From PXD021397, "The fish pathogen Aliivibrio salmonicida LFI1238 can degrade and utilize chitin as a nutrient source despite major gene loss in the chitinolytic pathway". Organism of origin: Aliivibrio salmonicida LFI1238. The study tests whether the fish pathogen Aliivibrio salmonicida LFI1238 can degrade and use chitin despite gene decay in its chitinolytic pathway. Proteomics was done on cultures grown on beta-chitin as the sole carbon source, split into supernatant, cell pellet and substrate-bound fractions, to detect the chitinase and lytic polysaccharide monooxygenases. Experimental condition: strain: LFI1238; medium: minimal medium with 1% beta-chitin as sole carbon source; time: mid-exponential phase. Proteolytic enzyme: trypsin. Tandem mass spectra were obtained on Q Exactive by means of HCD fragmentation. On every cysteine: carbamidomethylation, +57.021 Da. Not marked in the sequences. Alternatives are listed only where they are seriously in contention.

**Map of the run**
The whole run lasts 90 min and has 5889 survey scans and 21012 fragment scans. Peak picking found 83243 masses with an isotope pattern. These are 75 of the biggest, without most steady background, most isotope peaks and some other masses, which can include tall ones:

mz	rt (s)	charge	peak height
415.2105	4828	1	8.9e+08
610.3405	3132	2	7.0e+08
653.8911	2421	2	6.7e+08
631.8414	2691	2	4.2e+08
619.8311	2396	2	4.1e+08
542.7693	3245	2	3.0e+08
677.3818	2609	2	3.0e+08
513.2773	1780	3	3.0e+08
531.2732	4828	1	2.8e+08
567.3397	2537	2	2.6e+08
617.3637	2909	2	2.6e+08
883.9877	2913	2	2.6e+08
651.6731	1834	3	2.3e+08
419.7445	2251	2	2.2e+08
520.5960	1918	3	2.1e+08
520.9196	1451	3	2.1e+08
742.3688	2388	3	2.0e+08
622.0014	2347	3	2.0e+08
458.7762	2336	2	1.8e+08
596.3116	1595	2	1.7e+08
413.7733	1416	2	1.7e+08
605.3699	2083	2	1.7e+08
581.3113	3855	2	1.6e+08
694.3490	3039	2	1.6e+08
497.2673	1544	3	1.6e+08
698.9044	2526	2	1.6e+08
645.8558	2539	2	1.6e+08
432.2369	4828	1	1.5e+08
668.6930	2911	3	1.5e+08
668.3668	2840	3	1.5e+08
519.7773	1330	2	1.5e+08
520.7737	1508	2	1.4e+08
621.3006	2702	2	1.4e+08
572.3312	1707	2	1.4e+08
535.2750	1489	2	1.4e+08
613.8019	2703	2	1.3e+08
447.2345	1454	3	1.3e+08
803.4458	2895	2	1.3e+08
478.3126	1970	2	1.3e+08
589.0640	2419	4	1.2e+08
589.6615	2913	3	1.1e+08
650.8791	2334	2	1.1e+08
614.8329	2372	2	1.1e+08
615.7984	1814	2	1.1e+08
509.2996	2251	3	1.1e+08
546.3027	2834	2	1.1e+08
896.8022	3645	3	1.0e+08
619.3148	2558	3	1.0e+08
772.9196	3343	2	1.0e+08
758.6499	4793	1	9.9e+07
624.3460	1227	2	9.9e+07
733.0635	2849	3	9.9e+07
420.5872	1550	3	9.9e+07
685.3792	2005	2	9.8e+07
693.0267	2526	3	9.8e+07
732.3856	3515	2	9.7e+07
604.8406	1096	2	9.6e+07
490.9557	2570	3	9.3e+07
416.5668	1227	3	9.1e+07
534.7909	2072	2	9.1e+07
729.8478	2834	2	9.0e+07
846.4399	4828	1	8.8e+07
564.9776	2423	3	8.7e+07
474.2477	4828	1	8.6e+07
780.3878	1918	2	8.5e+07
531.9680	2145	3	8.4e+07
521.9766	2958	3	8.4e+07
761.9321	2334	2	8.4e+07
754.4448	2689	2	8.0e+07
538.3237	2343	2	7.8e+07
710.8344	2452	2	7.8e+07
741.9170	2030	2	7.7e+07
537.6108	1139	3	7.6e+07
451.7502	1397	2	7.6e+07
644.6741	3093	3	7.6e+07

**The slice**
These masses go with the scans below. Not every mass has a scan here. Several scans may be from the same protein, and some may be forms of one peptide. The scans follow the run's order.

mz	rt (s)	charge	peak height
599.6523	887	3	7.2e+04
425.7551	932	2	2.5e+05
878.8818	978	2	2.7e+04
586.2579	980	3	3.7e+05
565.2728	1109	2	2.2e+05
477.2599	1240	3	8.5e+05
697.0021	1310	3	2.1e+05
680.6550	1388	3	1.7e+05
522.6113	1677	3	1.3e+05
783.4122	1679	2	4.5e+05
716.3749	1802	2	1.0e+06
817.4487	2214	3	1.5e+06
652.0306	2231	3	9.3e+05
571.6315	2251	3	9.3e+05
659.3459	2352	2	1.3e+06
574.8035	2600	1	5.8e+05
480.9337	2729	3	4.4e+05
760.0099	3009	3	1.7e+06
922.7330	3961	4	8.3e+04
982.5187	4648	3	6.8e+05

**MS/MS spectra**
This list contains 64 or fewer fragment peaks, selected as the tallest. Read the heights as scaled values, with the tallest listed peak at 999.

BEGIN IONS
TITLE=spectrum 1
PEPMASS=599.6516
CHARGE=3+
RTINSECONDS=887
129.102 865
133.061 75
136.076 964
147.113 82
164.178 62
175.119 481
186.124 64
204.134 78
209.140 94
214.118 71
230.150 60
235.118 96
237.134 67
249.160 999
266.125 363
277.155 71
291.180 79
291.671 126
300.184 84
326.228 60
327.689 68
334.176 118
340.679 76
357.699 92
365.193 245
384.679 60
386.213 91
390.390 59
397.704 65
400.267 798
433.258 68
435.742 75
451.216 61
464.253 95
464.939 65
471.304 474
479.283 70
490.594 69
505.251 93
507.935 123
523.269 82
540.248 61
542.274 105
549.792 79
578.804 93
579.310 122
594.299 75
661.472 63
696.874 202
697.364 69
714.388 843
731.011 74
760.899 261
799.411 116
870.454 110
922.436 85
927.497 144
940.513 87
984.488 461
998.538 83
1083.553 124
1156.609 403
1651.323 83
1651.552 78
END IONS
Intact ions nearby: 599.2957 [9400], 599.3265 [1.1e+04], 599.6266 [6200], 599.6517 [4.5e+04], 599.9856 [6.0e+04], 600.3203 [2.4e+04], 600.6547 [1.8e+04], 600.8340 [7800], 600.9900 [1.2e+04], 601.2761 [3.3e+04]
Candidate: YIGAHVSAAGGVDQAPKR
Probability: 99%
Alternative assignments: -
From: Probable endonuclease 4 (nfo, B6EKY4)
What each peak is: 136.076 (imm. Y), 175.119 (y1), 209.140 (HV-CO internal), 214.118 (GGV internal), 237.134 (HV internal), 249.160 (a2), 266.125 (GAH internal), 277.155 (b2), 291.671 (y5-NH3^2), 300.184 (y5^2), 334.176 (b3), 357.699 (y6^2), 365.193 (GAHV internal), 400.267 (y3), 435.742 (y8^2), 464.253 (y9^2), 471.304 (y4), 542.274 (b5), 578.804 (y12^2), 579.310 (y12^2+i), 696.874 (y14^2), 697.364 (y6-NH3), 714.388 (y6), 760.899 (y16^2), 799.411 (b8), 870.454 (b9), 927.497 (y9), 984.488 (b11), 998.538 (y10), 1083.553 (b12), 1156.609 (y12)

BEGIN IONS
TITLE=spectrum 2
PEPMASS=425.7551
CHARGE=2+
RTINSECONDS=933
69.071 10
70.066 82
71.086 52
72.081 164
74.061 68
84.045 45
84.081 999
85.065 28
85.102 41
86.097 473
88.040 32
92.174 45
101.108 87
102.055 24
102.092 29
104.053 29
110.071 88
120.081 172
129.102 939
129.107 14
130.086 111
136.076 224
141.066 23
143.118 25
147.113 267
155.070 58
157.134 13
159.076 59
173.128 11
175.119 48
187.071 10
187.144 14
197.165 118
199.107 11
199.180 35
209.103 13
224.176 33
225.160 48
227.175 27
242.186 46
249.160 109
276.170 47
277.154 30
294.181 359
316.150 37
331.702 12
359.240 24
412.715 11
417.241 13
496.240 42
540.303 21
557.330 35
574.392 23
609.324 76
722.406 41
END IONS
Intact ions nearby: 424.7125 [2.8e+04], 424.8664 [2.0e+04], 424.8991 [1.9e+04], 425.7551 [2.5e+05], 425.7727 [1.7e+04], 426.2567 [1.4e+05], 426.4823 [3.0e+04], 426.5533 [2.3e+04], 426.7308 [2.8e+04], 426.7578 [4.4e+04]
Candidate: KIISDFK
Probability: 99%
Alternative assignments: -
From: Probable endonuclease 4 (nfo, B6EKY4)
What each peak is: 84.081 (imm. K-NH3), 86.097 (imm. L/I), 88.040 (imm. D), 101.108 (a1), 120.081 (imm. F), 129.102 (y1-H2O), 130.086 (y1-NH3), 147.113 (y1), 224.176 (b2-H2O), 225.160 (b2-NH3), 242.186 (b2), 276.170 (y2-H2O), 277.154 (y2-NH3), 294.181 (y2), 316.150 (ISD internal), 417.241 (p-NH3^2), 496.240 (y4), 540.303 (b5-NH3), 557.330 (b5), 609.324 (y5), 722.406 (y6)

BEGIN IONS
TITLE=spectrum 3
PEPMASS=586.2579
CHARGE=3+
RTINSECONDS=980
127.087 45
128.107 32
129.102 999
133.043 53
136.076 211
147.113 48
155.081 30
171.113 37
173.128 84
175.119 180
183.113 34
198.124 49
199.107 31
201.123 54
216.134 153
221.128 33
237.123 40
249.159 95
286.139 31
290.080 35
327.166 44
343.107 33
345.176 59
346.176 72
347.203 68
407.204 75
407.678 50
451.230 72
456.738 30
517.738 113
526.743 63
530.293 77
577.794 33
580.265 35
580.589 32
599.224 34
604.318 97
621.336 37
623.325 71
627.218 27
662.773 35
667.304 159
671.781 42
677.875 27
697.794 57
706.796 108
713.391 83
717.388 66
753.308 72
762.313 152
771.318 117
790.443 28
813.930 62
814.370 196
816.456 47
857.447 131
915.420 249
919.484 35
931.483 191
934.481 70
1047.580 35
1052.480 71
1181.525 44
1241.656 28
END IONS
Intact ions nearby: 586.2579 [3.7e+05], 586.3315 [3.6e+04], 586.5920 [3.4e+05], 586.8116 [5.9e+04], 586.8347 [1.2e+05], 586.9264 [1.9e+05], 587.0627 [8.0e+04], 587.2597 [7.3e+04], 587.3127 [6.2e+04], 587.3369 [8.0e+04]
Candidate: SKEACEHTFSEFER
Probability: 99%
Alternative assignments: -
From: Probable endonuclease 4 (nfo, B6EKY4)
What each peak is: 133.043 (imm. C(cam)), 175.119 (y1), 198.124 (b2-H2O), 199.107 (b2-NH3), 216.134 (b2), 327.166 (b3-H2O), 345.176 (b3), 451.230 (y3), 517.738 (y8-H2O^2), 526.743 (y8^2), 662.773 (y10-NH3^2), 667.304 (y5), 697.794 (y11-H2O^2), 706.796 (y11^2), 762.313 (y12-H2O^2), 771.318 (y12^2), 814.370 (y6), 915.420 (y7), 1052.480 (y8), 1181.525 (y9)

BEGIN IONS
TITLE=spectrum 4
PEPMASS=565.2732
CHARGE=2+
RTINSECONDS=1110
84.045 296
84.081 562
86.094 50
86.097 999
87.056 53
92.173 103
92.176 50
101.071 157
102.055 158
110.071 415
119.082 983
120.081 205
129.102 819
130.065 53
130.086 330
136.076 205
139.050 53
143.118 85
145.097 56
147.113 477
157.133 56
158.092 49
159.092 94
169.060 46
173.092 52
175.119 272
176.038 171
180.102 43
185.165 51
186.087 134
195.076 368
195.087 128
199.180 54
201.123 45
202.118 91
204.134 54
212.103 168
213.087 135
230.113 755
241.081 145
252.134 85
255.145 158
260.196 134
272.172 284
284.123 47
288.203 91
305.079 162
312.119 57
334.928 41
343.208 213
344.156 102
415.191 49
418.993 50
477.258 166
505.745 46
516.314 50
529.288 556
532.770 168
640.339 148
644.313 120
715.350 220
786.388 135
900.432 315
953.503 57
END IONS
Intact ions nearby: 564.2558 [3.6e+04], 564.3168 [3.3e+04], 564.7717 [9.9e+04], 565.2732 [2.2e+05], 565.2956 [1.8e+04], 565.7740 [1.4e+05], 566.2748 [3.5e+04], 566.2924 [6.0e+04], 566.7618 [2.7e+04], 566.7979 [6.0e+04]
Candidate: TQNAADWAPR
Probability: 99%
Alternative assignments: -
From: Cytochrome c (VSAL_I0093, B6EP52)
What each peak is: 84.045 (imm. Q-NH3), 87.056 (imm. N), 101.071 (imm. Q), 158.092 (y1-NH3), 159.092 (imm. W), 175.119 (y1), 202.118 (a2), 212.103 (b2-H2O), 213.087 (b2-NH3), 230.113 (b2), 255.145 (y2-NH3), 272.172 (y2), 343.208 (y3), 344.156 (b3), 415.191 (b4), 505.745 (y9-H2O^2), 529.288 (y4), 644.313 (y5), 715.350 (y6), 786.388 (y7), 900.432 (y8)

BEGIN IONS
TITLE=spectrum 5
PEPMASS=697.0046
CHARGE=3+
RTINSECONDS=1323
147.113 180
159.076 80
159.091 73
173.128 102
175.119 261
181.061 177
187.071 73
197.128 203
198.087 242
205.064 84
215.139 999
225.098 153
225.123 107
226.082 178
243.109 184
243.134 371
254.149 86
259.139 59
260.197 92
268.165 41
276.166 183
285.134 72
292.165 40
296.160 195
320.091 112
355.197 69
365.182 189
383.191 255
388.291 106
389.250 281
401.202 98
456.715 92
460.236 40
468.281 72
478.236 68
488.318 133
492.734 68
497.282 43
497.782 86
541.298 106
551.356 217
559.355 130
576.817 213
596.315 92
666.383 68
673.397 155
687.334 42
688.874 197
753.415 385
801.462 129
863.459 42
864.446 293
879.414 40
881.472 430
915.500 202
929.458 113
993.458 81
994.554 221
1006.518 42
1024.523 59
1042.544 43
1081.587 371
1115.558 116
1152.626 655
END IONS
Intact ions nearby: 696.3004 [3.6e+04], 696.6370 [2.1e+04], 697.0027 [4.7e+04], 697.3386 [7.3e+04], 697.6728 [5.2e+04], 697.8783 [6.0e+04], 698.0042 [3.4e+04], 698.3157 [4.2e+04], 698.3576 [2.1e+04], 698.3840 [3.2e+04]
Candidate: GM(ox)DVLKDHAINGFNAM(ox)PAR
Probability: 90%
Alternative assignments: -
From: Cytochrome c (VSAL_I0093, B6EP52)
What each peak is: 175.119 (y1), 205.064 (b2), 320.091 (b3), 456.715 (b8^2), 497.282 (y5-CH4SO), 879.414 (y8), 929.458 (y9-CH4SO), 993.458 (y9), 1042.544 (y10-CH4SO)
Probable second peptide in the scan: EIASLQSDYKLK, 2+, precursor 697.88. Ions: 147.113 (y1), 243.134 (b2), 260.197 (y2), 388.291 (y3), 401.202 (b4), 551.356 (y4), 666.383 (y5), 753.415 (y6), 881.472 (y7), 994.554 (y8), 1081.587 (y9), 1152.626 (y10)

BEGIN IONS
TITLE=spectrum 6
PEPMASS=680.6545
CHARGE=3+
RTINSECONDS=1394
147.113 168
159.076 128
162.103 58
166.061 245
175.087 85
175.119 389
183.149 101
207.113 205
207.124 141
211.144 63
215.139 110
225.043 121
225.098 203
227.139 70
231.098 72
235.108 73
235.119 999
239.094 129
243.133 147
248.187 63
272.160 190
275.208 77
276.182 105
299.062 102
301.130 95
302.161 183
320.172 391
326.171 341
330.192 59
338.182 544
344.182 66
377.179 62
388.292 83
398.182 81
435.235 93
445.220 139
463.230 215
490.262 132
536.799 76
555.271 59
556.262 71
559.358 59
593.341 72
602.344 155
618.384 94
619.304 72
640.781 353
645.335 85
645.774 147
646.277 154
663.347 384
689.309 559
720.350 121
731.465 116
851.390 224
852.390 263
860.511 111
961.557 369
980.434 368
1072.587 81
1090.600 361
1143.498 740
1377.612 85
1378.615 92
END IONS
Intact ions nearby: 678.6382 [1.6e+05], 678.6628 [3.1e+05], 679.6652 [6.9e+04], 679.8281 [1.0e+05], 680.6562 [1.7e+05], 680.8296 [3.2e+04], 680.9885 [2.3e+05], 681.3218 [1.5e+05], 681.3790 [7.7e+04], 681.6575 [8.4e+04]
Candidate: ISHPIDPHYEMTEISDR
Probability: 99%
Alternative assignments: -
From: 3-octaprenyl-4-hydroxybenzoate carboxy-lyase (ubiD, B6EPA8)
What each peak is: 175.119 (y1), 320.172 (b3-H2O), 326.171 (PID internal), 338.182 (b3), 344.182 (TEI internal), 377.179 (y3), 398.182 (PHY internal), 435.235 (b4), 463.230 (HPID internal), 490.262 (y4), 619.304 (y5), 640.781 (y10^2), 645.335 (b6-H2O), 663.347 (b6), 689.309 (y11^2), 720.350 (y6), 851.390 (y7), 980.434 (y8), 1143.498 (y9), 1377.612 (y11), 1378.615 (y11+i)
Probable second peptide in the scan: SAIETELTEIKK, 2+, precursor 681.38. Ions: 147.113 (y1), 159.076 (b2), 272.160 (b3), 275.208 (y2), 388.292 (y3), 618.384 (y5), 731.465 (y6), 860.511 (y7), 961.557 (y8), 1090.600 (y9)

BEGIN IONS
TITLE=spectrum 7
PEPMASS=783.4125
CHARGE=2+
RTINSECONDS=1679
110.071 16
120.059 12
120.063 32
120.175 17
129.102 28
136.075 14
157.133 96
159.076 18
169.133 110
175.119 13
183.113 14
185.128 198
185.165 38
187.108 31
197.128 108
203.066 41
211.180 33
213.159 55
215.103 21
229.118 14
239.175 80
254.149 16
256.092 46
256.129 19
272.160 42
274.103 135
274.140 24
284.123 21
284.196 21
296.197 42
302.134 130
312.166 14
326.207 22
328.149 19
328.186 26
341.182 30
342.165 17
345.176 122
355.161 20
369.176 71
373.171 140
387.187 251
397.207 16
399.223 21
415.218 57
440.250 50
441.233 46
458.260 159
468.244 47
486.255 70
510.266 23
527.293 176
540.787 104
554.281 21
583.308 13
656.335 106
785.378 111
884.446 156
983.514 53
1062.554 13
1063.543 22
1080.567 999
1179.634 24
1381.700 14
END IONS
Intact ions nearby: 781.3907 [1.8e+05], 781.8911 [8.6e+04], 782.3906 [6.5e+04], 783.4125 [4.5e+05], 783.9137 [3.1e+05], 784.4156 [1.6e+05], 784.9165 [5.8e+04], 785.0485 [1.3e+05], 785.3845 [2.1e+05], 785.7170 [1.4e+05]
Candidate: LASDVPVVEEPTGPR
Probability: 99%
Alternative assignments: -
From: Cytochrome c (VSAL_I0093, B6EP52)
What each peak is: 157.133 (a2), 159.076 (AS internal), 169.133 (VP-CO internal), 175.119 (y1), 185.128 (b2), 187.108 (DV-CO internal), 197.128 (VP internal), 203.066 (SD internal), 215.103 (DV internal), 229.118 (VE internal), 254.149 (b3-H2O), 256.092 (ASD-H2O internal), 256.129 (PTG internal), 272.160 (b3), 274.103 (ASD internal), 284.123 (SDV-H2O internal), 296.197 (VPV internal), 302.134 (SDV internal), 312.166 (y3-NH3), 328.149 (EPT internal), 328.186 (VVE internal), 369.176 (b4-H2O), 373.171 (ASDV internal), 387.187 (b4), 458.260 (a5), 468.244 (b5-H2O), 486.255 (b5), 510.266 (y5-NH3), 527.293 (y5), 540.787 (y10^2), 554.281 (PVVEE internal), 583.308 (b6), 656.335 (y6), 785.378 (y7), 884.446 (y8), 983.514 (y9), 1062.554 (y10-H2O), 1063.543 (y10-NH3), 1080.567 (y10), 1179.634 (y11), 1381.700 (y13)

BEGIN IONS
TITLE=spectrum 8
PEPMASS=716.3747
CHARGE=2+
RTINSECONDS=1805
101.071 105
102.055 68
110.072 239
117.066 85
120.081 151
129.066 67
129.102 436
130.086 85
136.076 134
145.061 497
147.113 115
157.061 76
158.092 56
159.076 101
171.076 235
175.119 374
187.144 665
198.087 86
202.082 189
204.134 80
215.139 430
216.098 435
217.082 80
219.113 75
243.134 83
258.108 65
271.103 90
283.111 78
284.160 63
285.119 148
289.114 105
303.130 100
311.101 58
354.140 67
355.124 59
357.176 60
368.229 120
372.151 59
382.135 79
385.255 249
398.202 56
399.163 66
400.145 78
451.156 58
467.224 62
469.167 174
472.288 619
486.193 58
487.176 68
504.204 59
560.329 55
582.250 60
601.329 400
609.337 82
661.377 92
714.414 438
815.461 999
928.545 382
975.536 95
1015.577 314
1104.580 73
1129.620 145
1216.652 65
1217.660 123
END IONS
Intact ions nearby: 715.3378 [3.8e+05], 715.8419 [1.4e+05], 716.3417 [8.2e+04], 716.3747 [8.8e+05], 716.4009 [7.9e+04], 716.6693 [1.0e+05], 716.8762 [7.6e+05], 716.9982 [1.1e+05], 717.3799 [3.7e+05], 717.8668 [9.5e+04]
Candidate: SGASNSLTLESPLR
Probability: 99%
Alternative assignments: -
From: 5'-nucleotidase SurE (surE, B6EKL3)
What each peak is: 101.071 (GA-CO internal), 102.055 (imm. E), 117.066 (a2), 129.066 (GA internal), 145.061 (b2), 158.092 (y1-NH3), 159.076 (AS internal), 175.119 (y1), 187.144 (LT-CO internal), 198.087 (b3-H2O), 202.082 (SN internal), 215.139 (LT internal), 216.098 (b3), 217.082 (ES internal), 243.134 (LE internal), 271.103 (SNS-H2O internal), 285.119 (b4-H2O), 289.114 (SNS internal), 303.130 (b4), 368.229 (y3-NH3), 385.255 (y3), 399.163 (b5-H2O), 400.145 (b5-NH3), 472.288 (y4), 486.193 (b6-H2O), 487.176 (b6-NH3), 504.204 (b6), 601.329 (y5), 714.414 (y6), 815.461 (y7), 928.545 (y8), 1015.577 (y9), 1129.620 (y10), 1216.652 (y11)

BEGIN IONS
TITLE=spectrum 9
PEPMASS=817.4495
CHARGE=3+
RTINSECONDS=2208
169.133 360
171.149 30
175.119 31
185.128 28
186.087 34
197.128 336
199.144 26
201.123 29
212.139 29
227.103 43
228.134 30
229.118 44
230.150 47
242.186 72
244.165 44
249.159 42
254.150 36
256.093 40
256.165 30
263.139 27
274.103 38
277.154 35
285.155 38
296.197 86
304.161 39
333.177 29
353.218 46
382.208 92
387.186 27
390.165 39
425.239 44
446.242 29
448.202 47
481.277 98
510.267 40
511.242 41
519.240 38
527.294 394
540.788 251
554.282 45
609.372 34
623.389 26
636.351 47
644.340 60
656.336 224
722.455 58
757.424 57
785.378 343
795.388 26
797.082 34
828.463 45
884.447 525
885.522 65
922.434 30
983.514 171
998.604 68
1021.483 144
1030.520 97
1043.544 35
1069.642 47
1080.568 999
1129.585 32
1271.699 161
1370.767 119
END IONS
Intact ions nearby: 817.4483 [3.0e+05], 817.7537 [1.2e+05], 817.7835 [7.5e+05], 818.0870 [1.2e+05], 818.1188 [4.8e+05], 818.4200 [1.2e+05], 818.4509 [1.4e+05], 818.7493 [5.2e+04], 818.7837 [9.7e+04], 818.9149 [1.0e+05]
Compared with scan 7, the neutral mass is about 884.52 Da heavier. Shared peaks include scan 7's y1, y5, y6, y7, y8, y9, y10 and y10^2. Shifted by that mass: scan 7's b2 to 1069.642 (b10 here), b4 to 1271.699 (b12 here), b5 to 1370.767 (b13 here).
Candidate: IKPVGQVYLASDVPVVEEPTGPR
Probability: 99%
Alternative assignments: -
From: Cytochrome c (VSAL_I0093, B6EP52)
What each peak is: 169.133 (PV-CO internal), 171.149 (VV-CO internal), 175.119 (y1), 185.128 (LA internal), 186.087 (GQ internal), 197.128 (PV internal), 199.144 (VV internal), 201.123 (VE-CO internal), 227.103 (EP internal), 228.134 (QV internal), 229.118 (VE internal), 242.186 (b2), 249.159 (YL-CO internal), 254.150 (PVG internal), 256.093 (ASD-H2O internal), 263.139 (VY internal), 274.103 (ASD internal), 277.154 (YL internal), 285.155 (VGQ internal), 296.197 (VPV internal), 353.218 (b7-NH3^2), 382.208 (PVGQ internal), 387.186 (LASD internal), 425.239 (PVVE internal), 481.277 (PVGQV internal), 510.267 (y5-NH3), 527.294 (y5), 540.788 (y10^2), 554.282 (PVVEE internal), 623.389 (b6), 636.351 (b12^2), 644.340 (PVGQVY internal), 656.336 (y6), 722.455 (b7), 785.378 (y7), 884.447 (y8), 885.522 (b8), 983.514 (y9), 998.604 (b9), 1069.642 (b10), 1080.568 (y10), 1271.699 (b12), 1370.767 (b13)

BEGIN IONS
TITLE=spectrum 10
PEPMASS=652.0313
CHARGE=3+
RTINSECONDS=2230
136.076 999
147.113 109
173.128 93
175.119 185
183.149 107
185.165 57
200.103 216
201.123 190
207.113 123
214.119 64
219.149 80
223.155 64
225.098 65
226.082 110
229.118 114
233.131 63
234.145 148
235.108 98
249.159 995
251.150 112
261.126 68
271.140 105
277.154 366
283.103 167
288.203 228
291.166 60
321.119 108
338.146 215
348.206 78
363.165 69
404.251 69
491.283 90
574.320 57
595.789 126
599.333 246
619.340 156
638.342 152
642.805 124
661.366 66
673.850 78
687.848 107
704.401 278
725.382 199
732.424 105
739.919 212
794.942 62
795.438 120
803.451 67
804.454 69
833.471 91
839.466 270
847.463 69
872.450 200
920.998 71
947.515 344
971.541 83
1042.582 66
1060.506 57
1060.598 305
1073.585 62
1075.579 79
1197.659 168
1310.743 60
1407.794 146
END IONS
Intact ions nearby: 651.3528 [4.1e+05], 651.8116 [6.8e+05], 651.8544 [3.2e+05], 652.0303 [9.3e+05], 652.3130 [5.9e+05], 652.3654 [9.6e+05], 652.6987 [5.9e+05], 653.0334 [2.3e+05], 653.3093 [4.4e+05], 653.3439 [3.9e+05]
Candidate: IYAQAPLHLNTLTTELR
Probability: 99%
Alternative assignments: -
From: Exported protein (VSAL_II0984, B6ESP5)
What each peak is: 136.076 (imm. Y), 175.119 (y1), 200.103 (AQ internal), 207.113 (YA-CO internal), 223.155 (LH-CO internal), 235.108 (YA internal), 249.159 (a2), 251.150 (LH internal), 271.140 (AQA internal), 277.154 (b2), 288.203 (y2), 363.165 (YAQ internal), 599.333 (y10^2), 619.340 (y5), 704.401 (y12^2), 732.424 (y6), 739.919 (y13^2), 794.942 (y14-H2O^2), 795.438 (y14-NH3^2), 833.471 (y7), 839.466 (y15^2), 920.998 (y16^2), 947.515 (y8), 1042.582 (y9-H2O), 1060.598 (y9), 1197.659 (y10), 1310.743 (y11), 1407.794 (y12)
Probable second peptide in the scan: QNGMFSFSGLSK, 2+, precursor 651.81. Ions: 147.113 (y1), 234.145 (y2), 404.251 (y4), 491.283 (y5), 725.382 (y7), 872.450 (y8), 1060.506 (y10)

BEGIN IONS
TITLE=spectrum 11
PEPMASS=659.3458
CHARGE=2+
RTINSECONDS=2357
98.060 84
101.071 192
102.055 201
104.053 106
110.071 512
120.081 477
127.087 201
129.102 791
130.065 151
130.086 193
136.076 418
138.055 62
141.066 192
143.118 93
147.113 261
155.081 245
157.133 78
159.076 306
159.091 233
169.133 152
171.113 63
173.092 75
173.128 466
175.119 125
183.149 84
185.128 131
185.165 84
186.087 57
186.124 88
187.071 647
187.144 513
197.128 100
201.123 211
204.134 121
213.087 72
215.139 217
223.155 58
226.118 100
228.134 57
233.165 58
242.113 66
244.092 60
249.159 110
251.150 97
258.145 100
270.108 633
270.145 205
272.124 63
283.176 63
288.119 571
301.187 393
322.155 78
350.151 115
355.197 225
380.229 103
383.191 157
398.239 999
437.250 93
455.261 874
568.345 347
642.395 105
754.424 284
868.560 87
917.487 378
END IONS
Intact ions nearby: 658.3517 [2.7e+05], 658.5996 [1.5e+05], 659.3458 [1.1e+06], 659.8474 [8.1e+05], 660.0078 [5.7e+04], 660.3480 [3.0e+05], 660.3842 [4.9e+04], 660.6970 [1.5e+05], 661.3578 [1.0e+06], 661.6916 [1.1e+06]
Candidate: GETIYWLGPPGK
Probability: 99%
Alternative assignments: -
From: 5'-nucleotidase SurE (surE, B6EKL3)
What each peak is: 102.055 (imm. E), 127.087 (GP-CO internal), 129.102 (y1-H2O), 130.086 (y1-NH3), 136.076 (imm. Y), 143.118 (LG-CO internal), 147.113 (y1), 155.081 (GP internal), 159.076 (a2), 159.091 (imm. W), 171.113 (LG internal), 186.124 (y2-H2O), 187.071 (b2), 187.144 (TI-CO internal), 197.128 (TI-H2O internal), 204.134 (y2), 215.139 (TI internal), 270.108 (b3-H2O), 283.176 (y3-H2O), 288.119 (b3), 301.187 (y3), 322.155 (YW-CO internal), 350.151 (YW internal), 380.229 (y4-H2O), 383.191 (b4-H2O), 398.239 (y4), 455.261 (y5), 568.345 (y6), 754.424 (y7), 917.487 (y8)

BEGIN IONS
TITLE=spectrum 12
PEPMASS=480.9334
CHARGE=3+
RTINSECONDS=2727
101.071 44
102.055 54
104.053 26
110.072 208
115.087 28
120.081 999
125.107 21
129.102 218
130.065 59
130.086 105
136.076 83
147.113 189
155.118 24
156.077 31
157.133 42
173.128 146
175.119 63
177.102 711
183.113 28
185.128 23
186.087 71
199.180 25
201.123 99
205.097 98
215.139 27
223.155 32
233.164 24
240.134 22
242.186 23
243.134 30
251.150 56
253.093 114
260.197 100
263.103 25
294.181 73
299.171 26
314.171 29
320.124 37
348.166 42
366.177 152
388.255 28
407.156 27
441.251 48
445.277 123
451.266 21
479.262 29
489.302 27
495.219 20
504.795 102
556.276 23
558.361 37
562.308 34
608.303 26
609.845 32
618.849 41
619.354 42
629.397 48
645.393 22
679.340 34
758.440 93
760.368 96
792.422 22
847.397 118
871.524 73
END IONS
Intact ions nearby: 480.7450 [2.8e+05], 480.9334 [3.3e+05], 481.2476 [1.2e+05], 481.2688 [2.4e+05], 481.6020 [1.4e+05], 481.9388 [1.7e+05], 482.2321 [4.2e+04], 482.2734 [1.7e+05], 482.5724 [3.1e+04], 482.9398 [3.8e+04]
Candidate: GFLDHLEAIGQLK
Probability: 99%
Alternative assignments: -
From: 3-octaprenyl-4-hydroxybenzoate carboxy-lyase (ubiD, B6EPA8)
What each peak is: 101.071 (imm. Q), 102.055 (imm. E), 110.072 (imm. H), 120.081 (imm. F), 129.102 (y1-H2O), 130.086 (y1-NH3), 147.113 (y1), 157.133 (AI-CO internal), 177.102 (a2), 185.128 (AI internal), 186.087 (GQ internal), 205.097 (b2), 215.139 (LE-CO internal), 223.155 (HL-CO internal), 242.186 (y2-H2O), 243.134 (LE internal), 251.150 (HL internal), 253.093 (DH internal), 260.197 (y2), 299.171 (IGQ internal), 314.171 (LEA internal), 366.177 (LDH internal), 388.255 (y3), 445.277 (y4), 479.262 (LDHL internal), 495.219 (DHLE internal), 504.795 (y9^2), 558.361 (y5), 562.308 (y10^2), 609.845 (y11-H2O^2), 618.849 (y11^2), 619.354 (y11^2+i), 629.397 (y6), 758.440 (y7), 871.524 (y8)

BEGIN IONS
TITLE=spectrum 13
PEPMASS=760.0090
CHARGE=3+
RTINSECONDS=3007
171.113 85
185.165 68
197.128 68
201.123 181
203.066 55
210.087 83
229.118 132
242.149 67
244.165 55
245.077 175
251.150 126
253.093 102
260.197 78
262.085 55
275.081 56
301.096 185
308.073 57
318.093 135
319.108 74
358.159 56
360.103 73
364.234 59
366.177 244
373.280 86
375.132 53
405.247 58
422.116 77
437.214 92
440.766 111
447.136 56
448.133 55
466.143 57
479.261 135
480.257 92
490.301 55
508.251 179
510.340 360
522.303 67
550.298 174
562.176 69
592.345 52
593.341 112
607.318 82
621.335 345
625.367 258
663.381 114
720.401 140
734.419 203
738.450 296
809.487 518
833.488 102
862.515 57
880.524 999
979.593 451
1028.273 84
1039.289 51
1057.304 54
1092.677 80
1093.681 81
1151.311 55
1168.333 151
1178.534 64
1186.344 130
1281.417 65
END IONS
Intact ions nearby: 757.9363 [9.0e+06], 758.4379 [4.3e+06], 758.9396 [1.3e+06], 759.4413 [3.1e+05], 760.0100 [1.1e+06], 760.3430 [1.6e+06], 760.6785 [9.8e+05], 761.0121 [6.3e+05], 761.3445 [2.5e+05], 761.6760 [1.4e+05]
Candidate: GTCM(ox)NCSDDELVAAIDHLIK
Probability: 99%
Alternative assignments: -
From: Cytochrome c (VSAL_I0093, B6EP52)
What each peak is: 171.113 (VA internal), 201.123 (ID-CO internal), 203.066 (SD internal), 229.118 (ID internal), 242.149 (VAA internal), 245.077 (DE internal), 251.150 (HL internal), 253.093 (DH internal), 260.197 (y2), 262.085 (TC internal), 275.081 (NC internal), 301.096 (b3-H2O), 308.073 (CM(ox) internal), 318.093 (SDD internal), 319.108 (b3), 358.159 (DEL internal), 360.103 (DDE internal), 364.234 (HLI internal), 366.177 (IDH internal), 373.280 (y3), 405.247 (y7^2), 422.116 (CM(ox)N internal), 437.214 (AIDH internal), 440.766 (y8^2), 447.136 (SDDE internal), 448.133 (b4-H2O), 466.143 (b4), 479.261 (IDHL internal), 490.301 (y9^2), 510.340 (y4), 562.176 (b5-H2O), 625.367 (y5), 738.450 (y6), 809.487 (y7), 862.515 (y8-H2O), 880.524 (y8), 979.593 (y9), 1039.289 (b9-H2O), 1057.304 (b9), 1092.677 (y10), 1093.681 (y10+i), 1168.333 (b10-H2O), 1186.344 (b10), 1281.417 (b11-H2O)

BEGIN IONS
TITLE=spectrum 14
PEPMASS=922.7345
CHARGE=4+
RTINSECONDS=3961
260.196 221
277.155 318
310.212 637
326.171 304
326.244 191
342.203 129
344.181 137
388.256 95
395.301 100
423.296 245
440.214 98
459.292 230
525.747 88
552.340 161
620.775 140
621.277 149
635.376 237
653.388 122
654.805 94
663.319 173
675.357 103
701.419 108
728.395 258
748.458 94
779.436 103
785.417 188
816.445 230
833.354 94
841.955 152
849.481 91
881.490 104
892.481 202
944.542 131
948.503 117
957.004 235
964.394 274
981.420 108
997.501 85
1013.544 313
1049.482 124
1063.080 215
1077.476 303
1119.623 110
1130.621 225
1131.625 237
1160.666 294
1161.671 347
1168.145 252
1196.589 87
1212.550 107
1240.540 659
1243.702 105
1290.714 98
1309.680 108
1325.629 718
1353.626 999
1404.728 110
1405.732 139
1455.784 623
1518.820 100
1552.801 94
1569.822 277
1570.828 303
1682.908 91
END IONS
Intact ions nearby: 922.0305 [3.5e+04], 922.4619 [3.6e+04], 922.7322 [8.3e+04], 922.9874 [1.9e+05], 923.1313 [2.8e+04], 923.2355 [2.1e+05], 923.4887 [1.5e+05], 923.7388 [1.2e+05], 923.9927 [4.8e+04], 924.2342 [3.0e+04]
Candidate: YIMQDDRFNGIPLVLETINPDIWKDEIAQLK
Probability: 99%
Alternative assignments: -
From: Probable endonuclease 4 (nfo, B6EKY4)
What each peak is: 260.196 (y2), 277.155 (b2), 310.212 (PLV internal), 326.171 (PDI internal), 342.203 (VLE internal), 344.181 (LET internal), 388.256 (y3), 423.296 (IPLV internal), 440.214 (INPD internal), 459.292 (y4), 552.340 (PLVLE internal), 620.775 (b10^2), 621.277 (b10^2+i), 653.388 (PLVLET internal), 701.419 (y6), 728.395 (y12^2), 785.417 (y13^2), 816.445 (y7), 841.955 (y14^2), 892.481 (y15^2), 944.542 (y8), 957.004 (y16^2), 1013.544 (y17^2), 1063.080 (y18^2), 1119.623 (y19^2), 1130.621 (y9), 1131.625 (y9+i), 1168.145 (y20^2), 1212.550 (a10), 1240.540 (b10), 1243.702 (y10), 1325.629 (a11), 1353.626 (b11), 1455.784 (y12), 1552.801 (y13-NH3), 1569.822 (y13), 1570.828 (y13+i), 1682.908 (y14)
Probable second peptide in the scan: VLILDEPTLGLDLLYR, 2+, precursor 922.03. Ions: 326.244 (b3), 849.481 (y7), 1160.666 (y10), 1404.728 (y12)

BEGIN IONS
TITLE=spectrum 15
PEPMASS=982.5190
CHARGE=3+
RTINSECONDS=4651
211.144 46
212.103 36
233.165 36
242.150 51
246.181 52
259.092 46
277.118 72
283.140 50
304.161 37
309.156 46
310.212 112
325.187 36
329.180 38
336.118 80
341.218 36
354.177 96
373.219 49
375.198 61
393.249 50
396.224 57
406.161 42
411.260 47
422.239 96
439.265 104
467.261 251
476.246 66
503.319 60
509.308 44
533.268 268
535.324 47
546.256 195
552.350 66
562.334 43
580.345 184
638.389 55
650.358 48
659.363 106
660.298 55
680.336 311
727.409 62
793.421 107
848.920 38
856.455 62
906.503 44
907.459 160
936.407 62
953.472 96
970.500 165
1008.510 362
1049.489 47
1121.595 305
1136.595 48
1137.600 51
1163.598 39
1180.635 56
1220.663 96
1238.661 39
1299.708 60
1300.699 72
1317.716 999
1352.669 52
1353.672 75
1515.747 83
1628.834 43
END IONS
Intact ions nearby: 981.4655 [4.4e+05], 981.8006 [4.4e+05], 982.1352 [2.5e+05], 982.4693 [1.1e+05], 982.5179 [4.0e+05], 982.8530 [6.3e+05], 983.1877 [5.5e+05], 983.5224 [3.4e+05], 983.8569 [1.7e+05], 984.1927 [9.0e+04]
Candidate: AGGPALLFENPIGYDIPVLTNLFGTAER
Probability: 99%
Alternative assignments: -
From: 3-octaprenyl-4-hydroxybenzoate carboxy-lyase (ubiD, B6EPA8)
What each peak is: 211.144 (PI internal), 212.103 (NP internal), 277.118 (FE internal), 283.140 (b4), 304.161 (y2), 310.212 (IPV internal), 325.187 (NPI internal), 329.180 (LTN internal), 336.118 (GYD internal), 354.177 (b5), 375.198 (y3), 411.260 (PVLT internal), 439.265 (a6), 467.261 (b6), 476.246 (y4), 533.268 (y5), 546.256 (PIGYD internal), 552.350 (a7), 562.334 (b7-H2O), 580.345 (b7), 638.389 (PVLTNL internal), 650.358 (y12-H2O^2), 659.363 (y12^2), 680.336 (y6), 727.409 (b8), 793.421 (y7), 856.455 (b9), 907.459 (y8), 953.472 (b10-NH3), 970.500 (b10), 1008.510 (y9), 1121.595 (y10), 1180.635 (b12), 1220.663 (y11), 1299.708 (y12-H2O), 1300.699 (y12-NH3), 1317.716 (y12), 1515.747 (b15), 1628.834 (b16)
Probable second peptide in the scan: M(ox)TESFAQLFEEFLSETEFQQGSIVK, 3+, precursor 981.13. Ions: 246.181 (y2), 503.319 (y5), 906.503 (y8), 1136.595 (y10), 1352.669 (y12)

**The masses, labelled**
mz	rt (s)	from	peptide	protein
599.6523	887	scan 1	YIGAHVSAAGGVDQAPKR	nfo
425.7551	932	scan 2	KIISDFK	nfo
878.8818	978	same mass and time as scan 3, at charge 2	SKEACEHTFSEFER	nfo
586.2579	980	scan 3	SKEACEHTFSEFER	nfo
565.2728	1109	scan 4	TQNAADWAPR	Cytochrome c (B6EP52)
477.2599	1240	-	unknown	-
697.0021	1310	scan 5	GM(ox)DVLKDHAINGFNAM(ox)PAR	Cytochrome c (B6EP52)
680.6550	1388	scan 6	ISHPIDPHYEMTEISDR	ubiD
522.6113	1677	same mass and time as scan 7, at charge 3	LASDVPVVEEPTGPR	Cytochrome c (B6EP52)
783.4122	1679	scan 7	LASDVPVVEEPTGPR	Cytochrome c (B6EP52)
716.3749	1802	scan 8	SGASNSLTLESPLR	surE
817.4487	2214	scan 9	IKPVGQVYLASDVPVVEEPTGPR	Cytochrome c (B6EP52)
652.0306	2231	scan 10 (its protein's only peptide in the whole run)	IYAQAPLHLNTLTTELR	Exported protein (B6ESP5) (rests on one peptide)
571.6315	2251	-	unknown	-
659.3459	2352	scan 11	GETIYWLGPPGK	surE
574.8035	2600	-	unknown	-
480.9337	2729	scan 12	GFLDHLEAIGQLK	ubiD
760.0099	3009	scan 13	GTCM(ox)NCSDDELVAAIDHLIK	Cytochrome c (B6EP52)
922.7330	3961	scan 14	YIMQDDRFNGIPLVLETINPDIWKDEIAQLK	nfo
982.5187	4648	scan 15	AGGPALLFENPIGYDIPVLTNLFGTAER	ubiD

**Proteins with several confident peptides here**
- Scans 1, 2, 3 and 14: 4 peptides of Probable endonuclease 4 (nfo, B6EKY4). These scans cover residues 3-20, 47-53, 192-205 and 246-276 of its 282 residues.
- Scans 4, 5, 7, 9 and 13: 5 peptides of Cytochrome c (VSAL_I0093, B6EP52). These scans cover residues 36-58, 82-91 and 95-133 of its 135 residues.
- Scans 6, 12 and 15: 3 peptides of 3-octaprenyl-4-hydroxybenzoate carboxy-lyase (ubiD, B6EPA8). These scans cover residues 8-20, 22-38 and 42-69 of its 613 residues.
- Scans 8 and 11: 2 peptides of 5'-nucleotidase SurE (surE, B6EKL3). These scans cover residues 42-55 and 196-207 of its 254 residues.